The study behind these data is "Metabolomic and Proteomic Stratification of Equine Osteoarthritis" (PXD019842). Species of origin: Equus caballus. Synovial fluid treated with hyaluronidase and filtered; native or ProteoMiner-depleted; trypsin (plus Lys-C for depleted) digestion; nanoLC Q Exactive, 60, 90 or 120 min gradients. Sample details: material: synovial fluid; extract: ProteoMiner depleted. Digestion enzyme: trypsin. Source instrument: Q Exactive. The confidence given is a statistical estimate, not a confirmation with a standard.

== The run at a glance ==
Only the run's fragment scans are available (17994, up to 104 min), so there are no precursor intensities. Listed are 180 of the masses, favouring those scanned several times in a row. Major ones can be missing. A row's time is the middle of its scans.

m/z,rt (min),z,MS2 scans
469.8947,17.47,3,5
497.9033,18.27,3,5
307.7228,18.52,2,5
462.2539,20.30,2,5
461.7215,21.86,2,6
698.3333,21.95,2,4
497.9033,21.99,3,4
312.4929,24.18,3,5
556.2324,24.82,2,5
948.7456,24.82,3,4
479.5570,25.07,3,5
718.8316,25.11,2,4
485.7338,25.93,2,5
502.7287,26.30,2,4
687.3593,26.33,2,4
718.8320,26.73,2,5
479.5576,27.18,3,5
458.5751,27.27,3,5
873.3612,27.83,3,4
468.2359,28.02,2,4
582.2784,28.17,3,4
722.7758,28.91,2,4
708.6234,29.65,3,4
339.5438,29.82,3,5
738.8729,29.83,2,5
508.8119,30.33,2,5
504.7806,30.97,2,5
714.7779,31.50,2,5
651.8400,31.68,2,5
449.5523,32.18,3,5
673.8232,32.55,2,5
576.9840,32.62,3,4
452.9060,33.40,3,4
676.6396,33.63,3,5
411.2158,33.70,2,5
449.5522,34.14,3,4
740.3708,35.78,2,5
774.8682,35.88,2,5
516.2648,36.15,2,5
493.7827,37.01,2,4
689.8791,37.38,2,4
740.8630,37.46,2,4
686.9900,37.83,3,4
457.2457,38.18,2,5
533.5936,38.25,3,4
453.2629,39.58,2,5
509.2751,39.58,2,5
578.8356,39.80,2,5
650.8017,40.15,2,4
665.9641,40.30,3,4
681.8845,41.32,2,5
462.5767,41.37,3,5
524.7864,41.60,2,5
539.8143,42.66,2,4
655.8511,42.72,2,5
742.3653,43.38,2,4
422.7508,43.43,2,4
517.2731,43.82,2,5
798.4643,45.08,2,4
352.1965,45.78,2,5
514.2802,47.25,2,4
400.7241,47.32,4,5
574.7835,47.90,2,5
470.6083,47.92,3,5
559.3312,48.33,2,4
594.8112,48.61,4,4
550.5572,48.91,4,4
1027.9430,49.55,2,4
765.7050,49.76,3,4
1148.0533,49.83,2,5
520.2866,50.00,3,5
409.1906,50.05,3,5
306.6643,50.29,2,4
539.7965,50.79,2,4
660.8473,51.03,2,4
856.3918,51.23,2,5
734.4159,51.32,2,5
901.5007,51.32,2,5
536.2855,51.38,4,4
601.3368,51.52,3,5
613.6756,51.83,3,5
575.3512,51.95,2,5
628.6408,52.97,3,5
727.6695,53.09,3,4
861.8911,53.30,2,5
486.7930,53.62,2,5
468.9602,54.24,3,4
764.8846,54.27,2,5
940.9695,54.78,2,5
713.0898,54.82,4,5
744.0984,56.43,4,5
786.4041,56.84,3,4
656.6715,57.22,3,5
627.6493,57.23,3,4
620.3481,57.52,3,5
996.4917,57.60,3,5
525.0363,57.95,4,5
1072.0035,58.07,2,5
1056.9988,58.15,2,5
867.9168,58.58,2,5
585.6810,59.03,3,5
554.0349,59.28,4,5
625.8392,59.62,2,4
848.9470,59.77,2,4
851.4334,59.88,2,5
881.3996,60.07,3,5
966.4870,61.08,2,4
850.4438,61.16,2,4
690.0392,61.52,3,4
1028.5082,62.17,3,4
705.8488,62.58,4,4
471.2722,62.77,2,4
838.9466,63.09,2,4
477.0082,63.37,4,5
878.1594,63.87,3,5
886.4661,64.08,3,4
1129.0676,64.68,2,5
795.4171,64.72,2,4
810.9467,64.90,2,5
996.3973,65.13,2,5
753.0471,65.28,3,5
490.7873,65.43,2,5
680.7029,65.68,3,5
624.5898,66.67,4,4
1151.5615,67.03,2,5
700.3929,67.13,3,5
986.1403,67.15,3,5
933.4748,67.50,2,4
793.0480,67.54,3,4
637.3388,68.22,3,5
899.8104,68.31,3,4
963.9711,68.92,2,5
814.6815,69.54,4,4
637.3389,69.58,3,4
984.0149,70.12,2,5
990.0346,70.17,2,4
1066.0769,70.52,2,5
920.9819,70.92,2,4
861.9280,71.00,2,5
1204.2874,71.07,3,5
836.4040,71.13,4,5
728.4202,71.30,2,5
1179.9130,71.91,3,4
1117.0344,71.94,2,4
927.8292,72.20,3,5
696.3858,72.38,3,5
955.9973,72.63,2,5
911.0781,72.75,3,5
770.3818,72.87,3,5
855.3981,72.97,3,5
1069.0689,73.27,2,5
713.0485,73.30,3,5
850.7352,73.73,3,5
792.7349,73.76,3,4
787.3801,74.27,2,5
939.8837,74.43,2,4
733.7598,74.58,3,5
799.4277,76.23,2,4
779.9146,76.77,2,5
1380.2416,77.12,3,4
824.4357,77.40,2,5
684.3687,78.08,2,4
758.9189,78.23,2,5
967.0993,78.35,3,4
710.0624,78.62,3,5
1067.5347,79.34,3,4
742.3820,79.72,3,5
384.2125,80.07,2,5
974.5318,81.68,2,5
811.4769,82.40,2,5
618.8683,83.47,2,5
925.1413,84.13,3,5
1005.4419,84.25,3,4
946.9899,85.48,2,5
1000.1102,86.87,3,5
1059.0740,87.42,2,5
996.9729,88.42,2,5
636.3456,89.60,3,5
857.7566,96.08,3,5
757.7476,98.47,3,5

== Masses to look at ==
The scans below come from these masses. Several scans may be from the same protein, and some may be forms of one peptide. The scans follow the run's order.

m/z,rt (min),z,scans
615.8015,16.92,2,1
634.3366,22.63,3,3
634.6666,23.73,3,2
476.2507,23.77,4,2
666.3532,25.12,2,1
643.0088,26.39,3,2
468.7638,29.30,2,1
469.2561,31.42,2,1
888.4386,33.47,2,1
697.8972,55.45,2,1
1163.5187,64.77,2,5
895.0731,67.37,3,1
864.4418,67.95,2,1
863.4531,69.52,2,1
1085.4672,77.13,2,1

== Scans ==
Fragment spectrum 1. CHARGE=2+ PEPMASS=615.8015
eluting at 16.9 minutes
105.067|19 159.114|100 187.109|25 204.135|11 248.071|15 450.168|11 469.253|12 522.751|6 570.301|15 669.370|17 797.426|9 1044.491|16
Ion assignments: y2 = 204.135, y4 = 469.253, y5 = 570.301, y6 = 669.370, y7 = 797.426, y9 = 1044.491, y9²⁺ = 522.751, b2 = 187.109, a2 = 159.114, int(SC[+57.0215]) = 248.071
First choice: SVSC[+57.0215]QVTHQGK (99%)

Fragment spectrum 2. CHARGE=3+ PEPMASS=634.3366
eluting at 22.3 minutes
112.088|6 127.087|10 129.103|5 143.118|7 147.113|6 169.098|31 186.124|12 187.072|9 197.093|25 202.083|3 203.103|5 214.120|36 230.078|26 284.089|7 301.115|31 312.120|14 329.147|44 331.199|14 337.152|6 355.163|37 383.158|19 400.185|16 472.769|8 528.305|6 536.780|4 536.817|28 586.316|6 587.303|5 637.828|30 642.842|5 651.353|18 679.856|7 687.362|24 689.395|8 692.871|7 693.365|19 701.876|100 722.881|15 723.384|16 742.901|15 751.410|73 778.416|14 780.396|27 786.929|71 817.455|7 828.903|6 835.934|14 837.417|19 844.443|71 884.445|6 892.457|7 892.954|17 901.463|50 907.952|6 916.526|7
Ion assignments: y1 = 147.113, y3 = 331.199, y6 = 689.395, y7 = 817.455, y8 = 916.526, y9²⁺ = 536.817, y11²⁺ = 651.353, y12²⁺ = 701.876, y13²⁺ = 751.410, y14²⁺ = 786.929, y15²⁺ = 844.443, y16²⁺ = 901.463, b2 = 214.120, b3 = 329.147, b4 = 400.185, y1-H2O = 129.103, y9-NH3²⁺ = 528.305, y11-NH3²⁺ = 642.842, y12-H2O²⁺ = 692.871, y12-NH3²⁺ = 693.365, y13-NH3²⁺ = 742.901, y14-NH3²⁺ = 778.416, y15-NH3²⁺ = 835.934, y16-H2O²⁺ = 892.457, y16-NH3²⁺ = 892.954, b2-NH3 = 197.093, b3-NH3 = 312.120, b4-NH3 = 383.158, a2 = 186.124, int(DA) = 187.072, int(ND-CO) = 202.083, int(TT) = 203.103, int(ND) = 230.078, int(NDA) = 301.115, imm. R-NH3 = 112.088
First choice: VNDAVTNDRVQTTRPSK (99%)

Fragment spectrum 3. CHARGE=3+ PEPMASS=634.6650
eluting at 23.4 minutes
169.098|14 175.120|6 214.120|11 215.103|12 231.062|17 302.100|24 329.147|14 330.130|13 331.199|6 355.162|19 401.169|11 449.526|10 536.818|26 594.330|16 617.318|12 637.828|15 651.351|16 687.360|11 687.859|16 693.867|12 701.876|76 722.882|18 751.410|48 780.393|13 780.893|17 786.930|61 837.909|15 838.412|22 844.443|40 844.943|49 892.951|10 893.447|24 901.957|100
Relative to scan 2, the neutral mass is about 0.99 Da heavier. The peaks in common include scan 2's y3, y9²⁺, y11²⁺, y12²⁺, y13²⁺, y14²⁺ and y15²⁺. Moved by the same mass, divided by the ion's charge: that scan's b2 to 215.103, b3 to 330.130, b4 to 401.169, y16²⁺ to 901.957.
Ion assignments: y3 = 331.199, y9²⁺ = 536.818, y10²⁺ = 594.330, y11²⁺ = 651.351, y12²⁺ = 701.876, y13²⁺ = 751.410, y14²⁺ = 786.930, y15²⁺ = 844.443, y16²⁺ = 901.957, b2 = 215.103, b3 = 330.130, b4 = 401.169, y16-H2O²⁺ = 892.951, y16-NH3²⁺ = 893.447, int(N[+0.9840]D) = 231.062, int(N[+0.9840]DA) = 302.100, y15²⁺+i = 844.943
First choice: VN[+0.9840]DAVTNDRVQTTRPSK (98%)

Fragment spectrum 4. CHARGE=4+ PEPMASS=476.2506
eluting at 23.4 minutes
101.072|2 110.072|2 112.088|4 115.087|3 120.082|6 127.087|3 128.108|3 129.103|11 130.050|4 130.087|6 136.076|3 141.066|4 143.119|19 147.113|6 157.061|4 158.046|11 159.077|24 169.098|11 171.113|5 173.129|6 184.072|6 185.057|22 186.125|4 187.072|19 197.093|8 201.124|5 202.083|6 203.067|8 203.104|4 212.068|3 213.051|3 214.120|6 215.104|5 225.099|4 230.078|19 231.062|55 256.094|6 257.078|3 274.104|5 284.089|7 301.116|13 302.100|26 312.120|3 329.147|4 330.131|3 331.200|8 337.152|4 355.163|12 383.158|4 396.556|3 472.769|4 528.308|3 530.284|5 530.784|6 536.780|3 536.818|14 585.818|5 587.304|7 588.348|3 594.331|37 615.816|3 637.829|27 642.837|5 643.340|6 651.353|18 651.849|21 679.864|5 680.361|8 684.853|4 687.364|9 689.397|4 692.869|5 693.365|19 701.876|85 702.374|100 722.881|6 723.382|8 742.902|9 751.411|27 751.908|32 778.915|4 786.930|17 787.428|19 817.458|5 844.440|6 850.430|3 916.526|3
Same neutral mass as scan 3, at another charge and at about the same time. Shared peaks include scan 3's y3, y9²⁺, y10²⁺, y11²⁺, y12²⁺, y13²⁺, y14²⁺ and y15²⁺.
Ion assignments: y1 = 147.113, y3 = 331.200, y5 = 588.348, y6 = 689.397, y7 = 817.458, y8 = 916.526, y9²⁺ = 536.818, y10²⁺ = 594.331, y10³⁺ = 396.556, y11²⁺ = 651.353, y12²⁺ = 701.876, y13²⁺ = 751.411, y14²⁺ = 786.930, y15²⁺ = 844.440, b2 = 215.104, b3 = 330.131, y1-H2O = 129.103, y1-NH3 = 130.087, y9-NH3²⁺ = 528.308, y10-NH3²⁺ = 585.818, y11-NH3²⁺ = 642.837, y12-H2O²⁺ = 692.869, y12-NH3²⁺ = 693.365, y13-NH3²⁺ = 742.902, b2-H2O = 197.093, b3-H2O = 312.120, b4-H2O = 383.158, int(N[+0.9840]DA) = 302.100, imm. Q = 101.072, imm. R-NH3 = 112.088, y11-NH3²⁺+i = 643.340, y11²⁺+i = 651.849, y12²⁺+i = 702.374, y13²⁺+i = 751.908, y14²⁺+i = 787.428
First choice: VN[+0.9840]DAVTNDRVQTTRPSK (80%) / VNDAVTN[+0.9840]DRVQTTRPSK (10%)
Localization is not certain.

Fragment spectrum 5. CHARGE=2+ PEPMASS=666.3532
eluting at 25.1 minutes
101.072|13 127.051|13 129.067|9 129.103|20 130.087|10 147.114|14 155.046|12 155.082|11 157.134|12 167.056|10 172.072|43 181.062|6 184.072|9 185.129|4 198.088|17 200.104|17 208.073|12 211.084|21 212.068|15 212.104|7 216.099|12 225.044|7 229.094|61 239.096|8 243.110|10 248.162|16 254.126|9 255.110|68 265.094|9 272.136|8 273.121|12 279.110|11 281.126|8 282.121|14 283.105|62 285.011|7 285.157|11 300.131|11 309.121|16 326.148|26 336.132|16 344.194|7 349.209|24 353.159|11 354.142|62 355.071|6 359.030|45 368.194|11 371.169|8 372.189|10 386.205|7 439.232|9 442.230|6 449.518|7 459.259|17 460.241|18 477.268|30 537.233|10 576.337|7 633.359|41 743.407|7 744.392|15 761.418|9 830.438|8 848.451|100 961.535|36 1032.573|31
Ion assignments: y1 = 147.114, y2 = 248.162, y3 = 349.209, y4 = 477.268, y5 = 576.337, y6 = 633.359, y7 = 761.418, y8 = 848.451, y9 = 961.535, y10 = 1032.573, b2 = 172.072, b3 = 229.094, b4 = 300.131, b5 = 371.169, y1-H2O = 129.103, y1-NH3 = 130.087, y4-H2O = 459.259, y4-NH3 = 460.241, y7-H2O = 743.407, y7-NH3 = 744.392, y8-H2O = 830.438, b2-NH3 = 155.046, b3-H2O = 211.084, b3-NH3 = 212.068, b4-H2O = 282.121, b4-NH3 = 283.105, b5-H2O = 353.159, b5-NH3 = 354.142, a4 = 272.136, int(GA) = 129.067, int(AI-CO) = 157.134, int(AI) = 185.129, int(SQ-H2O) = 198.088, int(GAA) = 200.104, int(SQ) = 216.099, int(NGA) = 243.110, int(SQG-H2O) = 255.110, int(SQG) = 273.121, int(QGV) = 285.157, int(SQGV) = 372.189, int(ISQG) = 386.205, imm. Q = 101.072
First choice: GNGAAISQGVQTTK (99%)

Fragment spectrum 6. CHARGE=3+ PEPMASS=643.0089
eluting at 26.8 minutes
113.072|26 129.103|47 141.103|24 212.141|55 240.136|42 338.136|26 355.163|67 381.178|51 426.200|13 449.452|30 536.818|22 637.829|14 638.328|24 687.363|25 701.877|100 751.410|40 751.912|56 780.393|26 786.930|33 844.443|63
Ion assignments: y9²⁺ = 536.818, y12²⁺ = 701.877, y13²⁺ = 751.410, y14²⁺ = 786.930, y15²⁺ = 844.443, b2 = 240.136, b3 = 355.163, b4 = 426.200, y1-H2O = 129.103, b3-NH3 = 338.136, a2 = 212.141, y13²⁺+i = 751.912
First choice: [+26.0157]-VNDAVTNDRVQTTRPSK (30%)

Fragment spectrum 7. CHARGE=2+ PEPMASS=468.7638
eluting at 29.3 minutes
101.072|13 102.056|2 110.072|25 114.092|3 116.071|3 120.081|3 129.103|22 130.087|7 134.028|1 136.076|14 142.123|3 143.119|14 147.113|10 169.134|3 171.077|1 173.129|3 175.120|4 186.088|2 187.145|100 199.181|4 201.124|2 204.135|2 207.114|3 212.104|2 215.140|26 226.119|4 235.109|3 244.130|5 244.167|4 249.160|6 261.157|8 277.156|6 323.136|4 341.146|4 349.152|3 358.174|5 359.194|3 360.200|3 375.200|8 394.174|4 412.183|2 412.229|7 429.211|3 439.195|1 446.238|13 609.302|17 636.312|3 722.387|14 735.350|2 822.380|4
Ion assignments: y1 = 147.113, y2 = 261.157, y3 = 375.200, y4 = 446.238, y5 = 609.302, y6 = 722.387, b2 = 215.140, y1-H2O = 129.103, y1-NH3 = 130.087, y2-NH3 = 244.130, y3-NH3 = 358.174, y4-NH3 = 429.211, a2 = 187.145, int(AN) = 186.088, int(YA-CO) = 207.114, int(YA) = 235.109, int(IY-CO) = 249.160, int(IY) = 277.156, int(YAN) = 349.152, imm. Y = 136.076
First choice: TLIYANNK (99%)

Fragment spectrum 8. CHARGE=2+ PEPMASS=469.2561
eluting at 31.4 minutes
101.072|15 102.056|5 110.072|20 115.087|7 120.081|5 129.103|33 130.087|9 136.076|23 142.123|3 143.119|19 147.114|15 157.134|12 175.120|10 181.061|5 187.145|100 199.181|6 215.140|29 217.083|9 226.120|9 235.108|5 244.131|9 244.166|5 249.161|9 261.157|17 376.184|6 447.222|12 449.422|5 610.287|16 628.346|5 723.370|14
Against scan 7, the neutral mass is about 0.98 Da heavier. Shared peaks include scan 7's b2, y1 and y2. Shifted by that mass: scan 7's y3 to 376.184, y4 to 447.222, y5 to 610.287, y6 to 723.370.
Ion assignments: y1 = 147.114, y2 = 261.157, y3 = 376.184, y4 = 447.222, y5 = 610.287, y6 = 723.370, b2 = 215.140, y1-H2O = 129.103, y1-NH3 = 130.087, y2-NH3 = 244.131, a2 = 187.145, int(YA) = 235.108, imm. Y = 136.076
First choice: TLIYAN[+0.9840]NK (95%)

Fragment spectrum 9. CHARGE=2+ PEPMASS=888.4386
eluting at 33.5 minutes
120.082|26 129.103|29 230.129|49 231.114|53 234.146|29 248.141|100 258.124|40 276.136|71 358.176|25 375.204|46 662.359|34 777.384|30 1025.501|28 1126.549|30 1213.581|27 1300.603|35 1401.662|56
Ion assignments: y2 = 234.146, y7 = 662.359, y8 = 777.384, y10 = 1025.501, y11 = 1126.549, y12 = 1213.581, y13 = 1300.603, y14 = 1401.662, b2 = 276.136, b3 = 375.204, y1-H2O = 129.103, b2-H2O = 258.124, b3-NH3 = 358.176, a2 = 248.141, imm. F = 120.082
First choice: QFVTSSTTFN[+0.9840]RGGSASK (98%)

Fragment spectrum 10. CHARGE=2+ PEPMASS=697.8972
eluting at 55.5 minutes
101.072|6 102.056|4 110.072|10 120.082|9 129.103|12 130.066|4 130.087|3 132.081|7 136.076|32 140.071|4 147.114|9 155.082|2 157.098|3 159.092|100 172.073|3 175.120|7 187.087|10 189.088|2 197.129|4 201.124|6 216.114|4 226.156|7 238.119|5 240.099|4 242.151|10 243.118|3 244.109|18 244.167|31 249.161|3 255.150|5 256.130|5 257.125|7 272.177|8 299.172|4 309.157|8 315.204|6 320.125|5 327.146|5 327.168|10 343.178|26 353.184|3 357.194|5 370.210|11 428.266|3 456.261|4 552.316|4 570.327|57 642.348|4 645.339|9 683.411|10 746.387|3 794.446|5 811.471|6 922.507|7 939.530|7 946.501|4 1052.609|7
Ion assignments: y1 = 147.114, y2 = 244.167, y3 = 315.204, y6 = 570.327, y7 = 683.411, y8 = 811.471, y9 = 939.530, y10 = 1052.609, b2 = 157.098, b3 = 343.178, b4 = 456.261, y1-NH3 = 130.087, y2-H2O = 226.156, y6-H2O = 552.316, y8-NH3 = 794.446, a2 = 129.103, a4 = 428.266, int(PG) = 155.082, int(GW-CO) = 216.114, int(PGT-H2O) = 238.119, int(LQ) = 242.151, int(GW) = 244.109, int(PGT) = 256.130, int(QQ) = 257.125, int(PGTA) = 327.168, int(GWL) = 357.194, int(LQQ) = 370.210, imm. Q = 101.072, imm. W = 159.092
First choice: VGWLQQIPGTAPK (75%)

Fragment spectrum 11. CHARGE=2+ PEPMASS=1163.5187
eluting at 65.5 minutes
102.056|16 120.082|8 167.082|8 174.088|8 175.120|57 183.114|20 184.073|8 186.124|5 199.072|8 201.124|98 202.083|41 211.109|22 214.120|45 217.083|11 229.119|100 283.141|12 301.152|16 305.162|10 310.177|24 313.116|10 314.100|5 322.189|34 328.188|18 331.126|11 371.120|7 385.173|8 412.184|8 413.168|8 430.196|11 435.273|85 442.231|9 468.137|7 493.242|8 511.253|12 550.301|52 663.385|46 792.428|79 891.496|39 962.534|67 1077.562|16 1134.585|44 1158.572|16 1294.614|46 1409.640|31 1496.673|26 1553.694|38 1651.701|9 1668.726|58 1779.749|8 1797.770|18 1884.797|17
Ion assignments: y1 = 175.120, y2 = 322.189, y3 = 435.273, y4 = 550.301, y5 = 663.385, y6 = 792.428, y7 = 891.496, y8 = 962.534, y9 = 1077.562, y10 = 1134.585, y11 = 1294.614, y12 = 1409.640, y13 = 1496.673, y14 = 1553.694, y15 = 1668.726, y16 = 1797.770, y17 = 1884.797, b2 = 229.119, b3 = 328.188, b4 = 442.231, y2-NH3 = 305.162, y15-NH3 = 1651.701, y16-H2O = 1779.749, b2-H2O = 211.109, b3-H2O = 310.177, b5-H2O = 511.253, a1 = 102.056, a2 = 201.124, int(NS-CO) = 174.088, int(NS-H2O) = 184.073, int(VN-CO) = 186.124, int(SE-H2O) = 199.072, int(NS) = 202.083, int(VN) = 214.120, int(SE) = 217.083, int(VNS-H2O) = 283.141, int(VNS) = 301.152, int(NSE-H2O) = 313.116, int(NSE) = 331.126, int(VNSE) = 430.196, imm. F = 120.082
First choice: EVVNSEDGSDC[+57.0215]GDAVELDLFR (99%)

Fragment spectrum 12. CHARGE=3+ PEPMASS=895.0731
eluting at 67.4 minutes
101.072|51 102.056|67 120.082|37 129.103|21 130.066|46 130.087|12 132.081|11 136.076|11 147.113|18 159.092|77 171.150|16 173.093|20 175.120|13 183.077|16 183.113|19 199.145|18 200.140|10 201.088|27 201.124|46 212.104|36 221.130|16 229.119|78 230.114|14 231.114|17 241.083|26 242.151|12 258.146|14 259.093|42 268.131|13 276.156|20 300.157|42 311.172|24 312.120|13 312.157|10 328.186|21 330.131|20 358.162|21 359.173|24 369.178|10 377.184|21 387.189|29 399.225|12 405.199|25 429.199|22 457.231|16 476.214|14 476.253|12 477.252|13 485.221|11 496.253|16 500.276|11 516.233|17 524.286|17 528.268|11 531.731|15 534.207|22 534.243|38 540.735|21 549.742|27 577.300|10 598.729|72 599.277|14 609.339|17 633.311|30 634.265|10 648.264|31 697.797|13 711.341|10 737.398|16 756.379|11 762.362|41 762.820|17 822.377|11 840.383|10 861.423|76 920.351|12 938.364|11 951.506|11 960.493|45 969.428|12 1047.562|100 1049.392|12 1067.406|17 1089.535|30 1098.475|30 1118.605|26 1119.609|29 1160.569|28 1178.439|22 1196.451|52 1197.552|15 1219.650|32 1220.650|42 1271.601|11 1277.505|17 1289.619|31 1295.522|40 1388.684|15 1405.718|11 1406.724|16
Ion assignments: y1 = 147.113, y2 = 276.156, y3 = 405.199, y4 = 534.243, y5 = 633.311, y7 = 861.423, y8 = 960.493, y9 = 1089.535, y10 = 1160.569, y11 = 1289.619, y12 = 1388.684, b8 = 938.364, b9 = 1067.406, b9²⁺ = 534.207, b10 = 1196.451, b10²⁺ = 598.729, b11 = 1295.522, b11²⁺ = 648.264, b12²⁺ = 697.797, y1-H2O = 129.103, y1-NH3 = 130.087, y3-H2O = 387.189, y4-H2O = 516.233, y11-H2O = 1271.601, b3-H2O = 268.131, b5-NH3 = 496.253, b7-H3PO4 = 711.341, b8-H3PO4 = 840.383, b8-H2O = 920.351, b9-H3PO4 = 969.428, b9-H2O = 1049.392, b9-H3PO4²⁺ = 485.221, b10-H3PO4 = 1098.475, b10-H2O = 1178.439, b10-H3PO4²⁺ = 549.742, b11-H3PO4 = 1197.552, b11-H2O = 1277.505, b11-H3PO4²⁺ = 599.277, a1 = 102.056, a3 = 258.146, int(VV-CO) = 171.150, int(EA-CO) = 173.093, int(EA-H2O) = 183.077, int(VV) = 199.145, int(EA) = 201.088, int(EV-CO) = 201.124, int(EV) = 229.119, int(EE-H2O) = 241.083, int(EE) = 259.093, int(VEA) = 300.157, int(EAE-H2O) = 312.120, int(EVV) = 328.186, int(EAE) = 330.131, int(EEV) = 358.162, int(VVEA) = 399.225, int(VEAE) = 429.199, int(EEVV) = 457.231
First choice: EGVRAS[+79.9663]EEEEVVEAEVVEVEEEK (95%)

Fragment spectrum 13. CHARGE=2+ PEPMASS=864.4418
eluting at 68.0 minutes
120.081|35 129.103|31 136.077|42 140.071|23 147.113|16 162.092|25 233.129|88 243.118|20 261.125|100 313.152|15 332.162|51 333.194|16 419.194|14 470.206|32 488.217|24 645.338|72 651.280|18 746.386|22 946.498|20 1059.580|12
Ion assignments: y1 = 147.113, y2 = 333.194, y5 = 645.338, y6 = 746.386, y8 = 946.498, y9 = 1059.580, b2 = 261.125, b3 = 332.162, b4 = 419.194, y1-H2O = 129.103, b5-H2O = 488.217, b6-H2O = 651.280, a1 = 162.092, a2 = 233.129, int(PSQ) = 313.152, imm. Y = 136.077
First choice: [+26.0157]-YAASSYLSLTPSQWK (90%)

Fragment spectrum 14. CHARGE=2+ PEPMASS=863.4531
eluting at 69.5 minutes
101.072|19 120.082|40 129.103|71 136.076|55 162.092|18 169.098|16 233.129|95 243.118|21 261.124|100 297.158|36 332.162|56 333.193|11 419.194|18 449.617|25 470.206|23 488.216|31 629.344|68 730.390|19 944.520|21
Ion assignments: y2 = 333.193, y5 = 629.344, y6 = 730.390, y8 = 944.520, b2 = 261.124, b3 = 332.162, b4 = 419.194, y1-H2O = 129.103, b5-H2O = 488.216, a1 = 162.092, a2 = 233.129, int(PA) = 169.098, int(PAQ) = 297.158, imm. Q = 101.072, imm. Y = 136.076
First choice: [+26.0157]-YAASSYLTLTPAQWK (90%)

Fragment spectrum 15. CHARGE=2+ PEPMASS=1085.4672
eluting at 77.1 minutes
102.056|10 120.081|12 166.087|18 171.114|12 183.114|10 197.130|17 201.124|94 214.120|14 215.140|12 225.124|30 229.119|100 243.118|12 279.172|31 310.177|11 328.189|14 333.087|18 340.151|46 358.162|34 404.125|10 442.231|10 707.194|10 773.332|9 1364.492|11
Relative to scan 11, this peptide measures about 156.10 Da lighter. Shared peaks include scan 11's b2, b3 and b4. Shifted by that mass: that scan's y2 to 166.087 (y1 here), y3 to 279.172 (y2 here).
Ion assignments: y1 = 166.087, y2 = 279.172, b2 = 229.119, b3 = 328.189, b4 = 442.231, b7 = 773.332, b13 = 1364.492, b3-H2O = 310.177, a1 = 102.056, a2 = 201.124, int(AV) = 171.114, int(VN) = 214.120, int(DC[+57.0215]G) = 333.087, int(ELD-H2O) = 340.151, int(ELD) = 358.162, int(C[+57.0215]GDA) = 404.125, imm. F = 120.081
First choice: EVVNSEDGSDC[+57.0215]GDAVELDLF (90%)

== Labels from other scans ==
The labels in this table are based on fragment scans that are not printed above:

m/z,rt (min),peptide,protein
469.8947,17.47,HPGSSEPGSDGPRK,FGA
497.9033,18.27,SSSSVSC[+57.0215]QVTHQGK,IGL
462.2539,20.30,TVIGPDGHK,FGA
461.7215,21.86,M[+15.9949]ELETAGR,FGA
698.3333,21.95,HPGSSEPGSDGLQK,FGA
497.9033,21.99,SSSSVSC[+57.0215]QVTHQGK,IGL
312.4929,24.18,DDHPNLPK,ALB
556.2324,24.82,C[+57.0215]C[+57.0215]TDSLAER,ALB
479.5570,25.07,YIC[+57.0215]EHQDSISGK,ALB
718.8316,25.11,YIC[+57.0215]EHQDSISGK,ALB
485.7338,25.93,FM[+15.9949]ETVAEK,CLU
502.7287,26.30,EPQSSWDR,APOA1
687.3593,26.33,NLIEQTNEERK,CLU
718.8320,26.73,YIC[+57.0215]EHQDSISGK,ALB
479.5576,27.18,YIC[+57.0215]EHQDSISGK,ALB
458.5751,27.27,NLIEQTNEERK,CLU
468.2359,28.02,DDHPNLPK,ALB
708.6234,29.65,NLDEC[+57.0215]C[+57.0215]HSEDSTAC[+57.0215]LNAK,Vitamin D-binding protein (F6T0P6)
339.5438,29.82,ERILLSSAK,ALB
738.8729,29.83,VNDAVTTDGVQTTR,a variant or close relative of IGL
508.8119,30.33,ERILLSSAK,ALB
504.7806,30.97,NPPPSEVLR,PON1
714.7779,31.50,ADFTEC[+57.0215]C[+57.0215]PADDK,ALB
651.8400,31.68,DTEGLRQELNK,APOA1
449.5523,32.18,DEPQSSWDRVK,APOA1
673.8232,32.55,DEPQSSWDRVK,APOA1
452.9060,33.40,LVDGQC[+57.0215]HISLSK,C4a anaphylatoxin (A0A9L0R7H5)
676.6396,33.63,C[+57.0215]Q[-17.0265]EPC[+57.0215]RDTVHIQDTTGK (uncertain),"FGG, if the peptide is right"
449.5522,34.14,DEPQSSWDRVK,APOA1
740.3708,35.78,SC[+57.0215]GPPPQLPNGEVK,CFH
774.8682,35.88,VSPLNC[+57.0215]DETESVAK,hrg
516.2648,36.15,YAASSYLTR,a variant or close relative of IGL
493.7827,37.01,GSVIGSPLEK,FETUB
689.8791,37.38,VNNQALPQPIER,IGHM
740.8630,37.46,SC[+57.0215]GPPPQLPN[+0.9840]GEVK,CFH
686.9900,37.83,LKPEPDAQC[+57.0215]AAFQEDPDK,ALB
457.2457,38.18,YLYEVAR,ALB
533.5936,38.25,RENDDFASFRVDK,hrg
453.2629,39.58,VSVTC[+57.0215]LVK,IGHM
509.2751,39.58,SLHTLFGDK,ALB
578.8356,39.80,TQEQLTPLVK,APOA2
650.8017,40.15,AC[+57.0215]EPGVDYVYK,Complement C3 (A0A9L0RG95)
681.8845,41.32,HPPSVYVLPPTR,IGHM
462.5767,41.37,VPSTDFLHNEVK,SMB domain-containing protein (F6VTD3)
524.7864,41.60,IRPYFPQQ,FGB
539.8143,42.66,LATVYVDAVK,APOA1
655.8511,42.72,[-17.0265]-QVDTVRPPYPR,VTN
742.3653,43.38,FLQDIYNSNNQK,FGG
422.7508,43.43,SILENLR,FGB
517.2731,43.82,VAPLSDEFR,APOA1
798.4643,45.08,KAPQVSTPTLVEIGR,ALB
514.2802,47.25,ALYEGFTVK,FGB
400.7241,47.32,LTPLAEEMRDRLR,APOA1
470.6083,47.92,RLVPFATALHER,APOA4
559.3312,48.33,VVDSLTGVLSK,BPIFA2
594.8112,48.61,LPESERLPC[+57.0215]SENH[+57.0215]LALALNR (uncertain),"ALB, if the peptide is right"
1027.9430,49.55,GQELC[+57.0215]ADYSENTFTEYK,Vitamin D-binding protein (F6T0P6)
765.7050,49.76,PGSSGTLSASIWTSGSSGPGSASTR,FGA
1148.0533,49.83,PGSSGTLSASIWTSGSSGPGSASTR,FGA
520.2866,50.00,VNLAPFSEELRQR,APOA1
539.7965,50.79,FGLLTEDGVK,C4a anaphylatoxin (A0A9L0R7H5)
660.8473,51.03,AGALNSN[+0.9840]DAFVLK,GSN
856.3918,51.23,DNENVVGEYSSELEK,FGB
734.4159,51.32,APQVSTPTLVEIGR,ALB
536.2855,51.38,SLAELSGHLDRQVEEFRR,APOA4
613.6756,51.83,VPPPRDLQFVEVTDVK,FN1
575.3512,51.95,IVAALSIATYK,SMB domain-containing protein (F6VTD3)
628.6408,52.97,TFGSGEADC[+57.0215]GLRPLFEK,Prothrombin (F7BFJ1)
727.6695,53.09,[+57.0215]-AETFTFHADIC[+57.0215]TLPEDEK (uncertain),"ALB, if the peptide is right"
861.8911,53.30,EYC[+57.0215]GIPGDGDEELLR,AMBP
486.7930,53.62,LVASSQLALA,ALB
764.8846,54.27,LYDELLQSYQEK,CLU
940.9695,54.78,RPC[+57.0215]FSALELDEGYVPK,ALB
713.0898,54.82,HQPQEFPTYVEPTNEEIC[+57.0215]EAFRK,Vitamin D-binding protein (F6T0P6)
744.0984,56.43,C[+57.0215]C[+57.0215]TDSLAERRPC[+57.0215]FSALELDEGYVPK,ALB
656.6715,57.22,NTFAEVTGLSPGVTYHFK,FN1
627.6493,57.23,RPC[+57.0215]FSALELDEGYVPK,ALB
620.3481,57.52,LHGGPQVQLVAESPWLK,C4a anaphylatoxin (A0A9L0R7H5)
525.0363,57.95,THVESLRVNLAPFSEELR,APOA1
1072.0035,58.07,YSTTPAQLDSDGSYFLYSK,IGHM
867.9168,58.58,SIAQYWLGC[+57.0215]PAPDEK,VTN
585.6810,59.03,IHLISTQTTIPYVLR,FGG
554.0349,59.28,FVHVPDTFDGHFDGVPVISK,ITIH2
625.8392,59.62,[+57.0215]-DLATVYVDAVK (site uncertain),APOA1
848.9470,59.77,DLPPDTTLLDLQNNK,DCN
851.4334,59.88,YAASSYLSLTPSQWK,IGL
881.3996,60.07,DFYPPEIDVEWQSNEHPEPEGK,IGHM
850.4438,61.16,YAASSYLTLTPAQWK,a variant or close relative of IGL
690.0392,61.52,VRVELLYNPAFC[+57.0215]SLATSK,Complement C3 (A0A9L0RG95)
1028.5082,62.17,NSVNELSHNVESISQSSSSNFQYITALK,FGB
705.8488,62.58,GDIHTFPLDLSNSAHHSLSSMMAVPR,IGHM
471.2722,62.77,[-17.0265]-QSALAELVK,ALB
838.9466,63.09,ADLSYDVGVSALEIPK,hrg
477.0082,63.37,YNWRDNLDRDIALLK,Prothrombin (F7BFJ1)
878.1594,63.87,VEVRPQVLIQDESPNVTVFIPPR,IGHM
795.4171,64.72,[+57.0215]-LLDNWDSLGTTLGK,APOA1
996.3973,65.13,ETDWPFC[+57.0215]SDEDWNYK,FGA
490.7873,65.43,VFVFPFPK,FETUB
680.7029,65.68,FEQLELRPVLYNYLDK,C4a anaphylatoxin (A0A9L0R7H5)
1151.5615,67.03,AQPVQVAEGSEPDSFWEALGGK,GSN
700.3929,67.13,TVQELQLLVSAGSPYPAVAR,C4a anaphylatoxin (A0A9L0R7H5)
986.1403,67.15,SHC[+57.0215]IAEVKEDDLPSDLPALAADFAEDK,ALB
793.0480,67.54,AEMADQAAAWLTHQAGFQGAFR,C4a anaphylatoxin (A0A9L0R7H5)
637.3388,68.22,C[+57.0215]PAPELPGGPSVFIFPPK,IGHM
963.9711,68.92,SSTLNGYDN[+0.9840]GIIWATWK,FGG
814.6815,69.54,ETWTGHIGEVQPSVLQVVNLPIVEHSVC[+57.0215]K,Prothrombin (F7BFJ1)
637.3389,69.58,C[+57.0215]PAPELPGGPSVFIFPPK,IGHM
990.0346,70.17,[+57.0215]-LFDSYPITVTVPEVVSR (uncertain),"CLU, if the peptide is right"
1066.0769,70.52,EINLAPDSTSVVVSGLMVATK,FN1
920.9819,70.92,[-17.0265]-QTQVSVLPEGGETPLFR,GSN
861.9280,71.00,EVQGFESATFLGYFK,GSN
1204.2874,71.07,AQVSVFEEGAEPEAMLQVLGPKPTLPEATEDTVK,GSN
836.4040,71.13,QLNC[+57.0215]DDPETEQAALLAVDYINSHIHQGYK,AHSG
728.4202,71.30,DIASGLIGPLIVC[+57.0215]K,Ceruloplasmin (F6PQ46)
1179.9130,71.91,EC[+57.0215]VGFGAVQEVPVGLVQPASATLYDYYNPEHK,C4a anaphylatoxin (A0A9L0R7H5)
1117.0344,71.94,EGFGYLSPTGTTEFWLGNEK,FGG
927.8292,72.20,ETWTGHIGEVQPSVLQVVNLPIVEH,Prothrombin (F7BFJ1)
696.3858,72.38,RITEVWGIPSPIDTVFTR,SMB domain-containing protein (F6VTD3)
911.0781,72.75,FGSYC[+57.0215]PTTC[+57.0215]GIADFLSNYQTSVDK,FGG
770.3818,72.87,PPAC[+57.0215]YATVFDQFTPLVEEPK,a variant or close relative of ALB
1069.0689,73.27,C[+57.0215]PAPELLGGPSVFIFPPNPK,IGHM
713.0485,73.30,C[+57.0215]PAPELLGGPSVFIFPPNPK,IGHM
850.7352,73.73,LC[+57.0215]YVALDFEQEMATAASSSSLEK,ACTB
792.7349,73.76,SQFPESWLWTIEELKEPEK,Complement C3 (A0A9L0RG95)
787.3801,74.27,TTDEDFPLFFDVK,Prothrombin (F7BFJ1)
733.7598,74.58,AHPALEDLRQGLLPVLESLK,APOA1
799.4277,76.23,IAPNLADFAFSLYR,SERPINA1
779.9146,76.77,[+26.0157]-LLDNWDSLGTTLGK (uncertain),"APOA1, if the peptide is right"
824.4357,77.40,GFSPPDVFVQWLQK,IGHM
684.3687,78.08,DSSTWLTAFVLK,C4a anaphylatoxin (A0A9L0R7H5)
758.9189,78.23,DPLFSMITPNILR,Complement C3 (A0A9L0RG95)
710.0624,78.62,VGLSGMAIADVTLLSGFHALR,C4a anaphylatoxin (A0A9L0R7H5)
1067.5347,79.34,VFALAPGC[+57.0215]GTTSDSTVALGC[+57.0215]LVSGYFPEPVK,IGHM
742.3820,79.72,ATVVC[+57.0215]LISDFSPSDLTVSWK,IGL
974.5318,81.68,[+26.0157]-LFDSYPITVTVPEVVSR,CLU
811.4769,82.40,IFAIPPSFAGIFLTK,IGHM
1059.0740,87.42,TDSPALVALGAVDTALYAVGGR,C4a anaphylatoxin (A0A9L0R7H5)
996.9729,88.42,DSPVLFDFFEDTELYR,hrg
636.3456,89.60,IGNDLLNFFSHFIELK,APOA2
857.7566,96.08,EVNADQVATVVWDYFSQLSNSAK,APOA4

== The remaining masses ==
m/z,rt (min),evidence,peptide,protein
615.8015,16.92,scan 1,SVSC[+57.0215]QVTHQGK,IGL
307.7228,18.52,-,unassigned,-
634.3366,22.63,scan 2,VNDAVTNDRVQTTRPSK,a variant or close relative of IGL
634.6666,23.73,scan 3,VN[+0.9840]DAVTNDRVQTTRPSK,a variant or close relative of IGL
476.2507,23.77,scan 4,VN[+0.9840]DAVTNDRVQTTRPSK (site uncertain),a variant or close relative of IGL
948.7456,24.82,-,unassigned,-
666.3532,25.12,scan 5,GNGAAISQGVQTTK,a variant or close relative of IGL
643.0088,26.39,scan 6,[+26.0157]-VNDAVTNDRVQTTRPSK (only a guess),"a variant or close relative of IGL, if the peptide is right"
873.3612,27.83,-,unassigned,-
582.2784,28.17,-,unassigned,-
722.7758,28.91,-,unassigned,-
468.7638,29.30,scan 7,TLIYANNK,a variant or close relative of IGL
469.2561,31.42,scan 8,TLIYAN[+0.9840]NK,a variant or close relative of IGL
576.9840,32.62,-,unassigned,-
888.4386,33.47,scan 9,QFVTSSTTFN[+0.9840]RGGSASK,FGA
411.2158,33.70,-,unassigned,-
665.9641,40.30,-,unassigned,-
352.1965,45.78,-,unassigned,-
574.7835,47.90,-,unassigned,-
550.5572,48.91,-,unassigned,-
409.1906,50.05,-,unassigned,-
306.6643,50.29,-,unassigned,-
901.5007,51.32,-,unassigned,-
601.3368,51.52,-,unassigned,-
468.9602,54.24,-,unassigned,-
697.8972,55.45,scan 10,VGWLQQIPGTAPK (uncertain),"a variant or close relative of IGL, if the peptide is right"
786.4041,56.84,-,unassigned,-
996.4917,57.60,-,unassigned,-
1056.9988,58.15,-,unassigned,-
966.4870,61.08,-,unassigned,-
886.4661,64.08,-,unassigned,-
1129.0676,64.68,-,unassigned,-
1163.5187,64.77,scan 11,EVVNSEDGSDC[+57.0215]GDAVELDLFR,FGA
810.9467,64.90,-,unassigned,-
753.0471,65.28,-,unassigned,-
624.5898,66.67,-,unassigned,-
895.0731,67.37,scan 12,EGVRAS[+79.9663]EEEEVVEAEVVEVEEEK,SERPINA10
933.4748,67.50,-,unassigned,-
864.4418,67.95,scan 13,[+26.0157]-YAASSYLSLTPSQWK,IGL
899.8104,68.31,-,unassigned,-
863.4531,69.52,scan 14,[+26.0157]-YAASSYLTLTPAQWK,a variant or close relative of IGL
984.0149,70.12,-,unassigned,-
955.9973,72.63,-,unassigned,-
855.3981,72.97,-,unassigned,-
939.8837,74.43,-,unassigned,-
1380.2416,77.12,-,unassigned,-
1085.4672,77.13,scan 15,EVVNSEDGSDC[+57.0215]GDAVELDLF,FGA
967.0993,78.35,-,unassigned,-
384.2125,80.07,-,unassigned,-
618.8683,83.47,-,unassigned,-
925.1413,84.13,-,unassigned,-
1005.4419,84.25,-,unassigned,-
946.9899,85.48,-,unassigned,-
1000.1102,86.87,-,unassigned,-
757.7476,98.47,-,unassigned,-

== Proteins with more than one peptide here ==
- Scans 1, 2, 3, 4, 5, 7, 8, 13 and 14: 6 peptides of Immmunoglobulin lambda light chain variable region (IGL, A0A0A1E981) or of its close relatives. Scans 6 and 10 may belong here too.
- Scans 9, 11 and 15: 3 peptides of Fibrinogen alpha chain (FGA, A0A3Q2HTG2). These scans cover residues 587-607 and 669-685 of its 733 residues.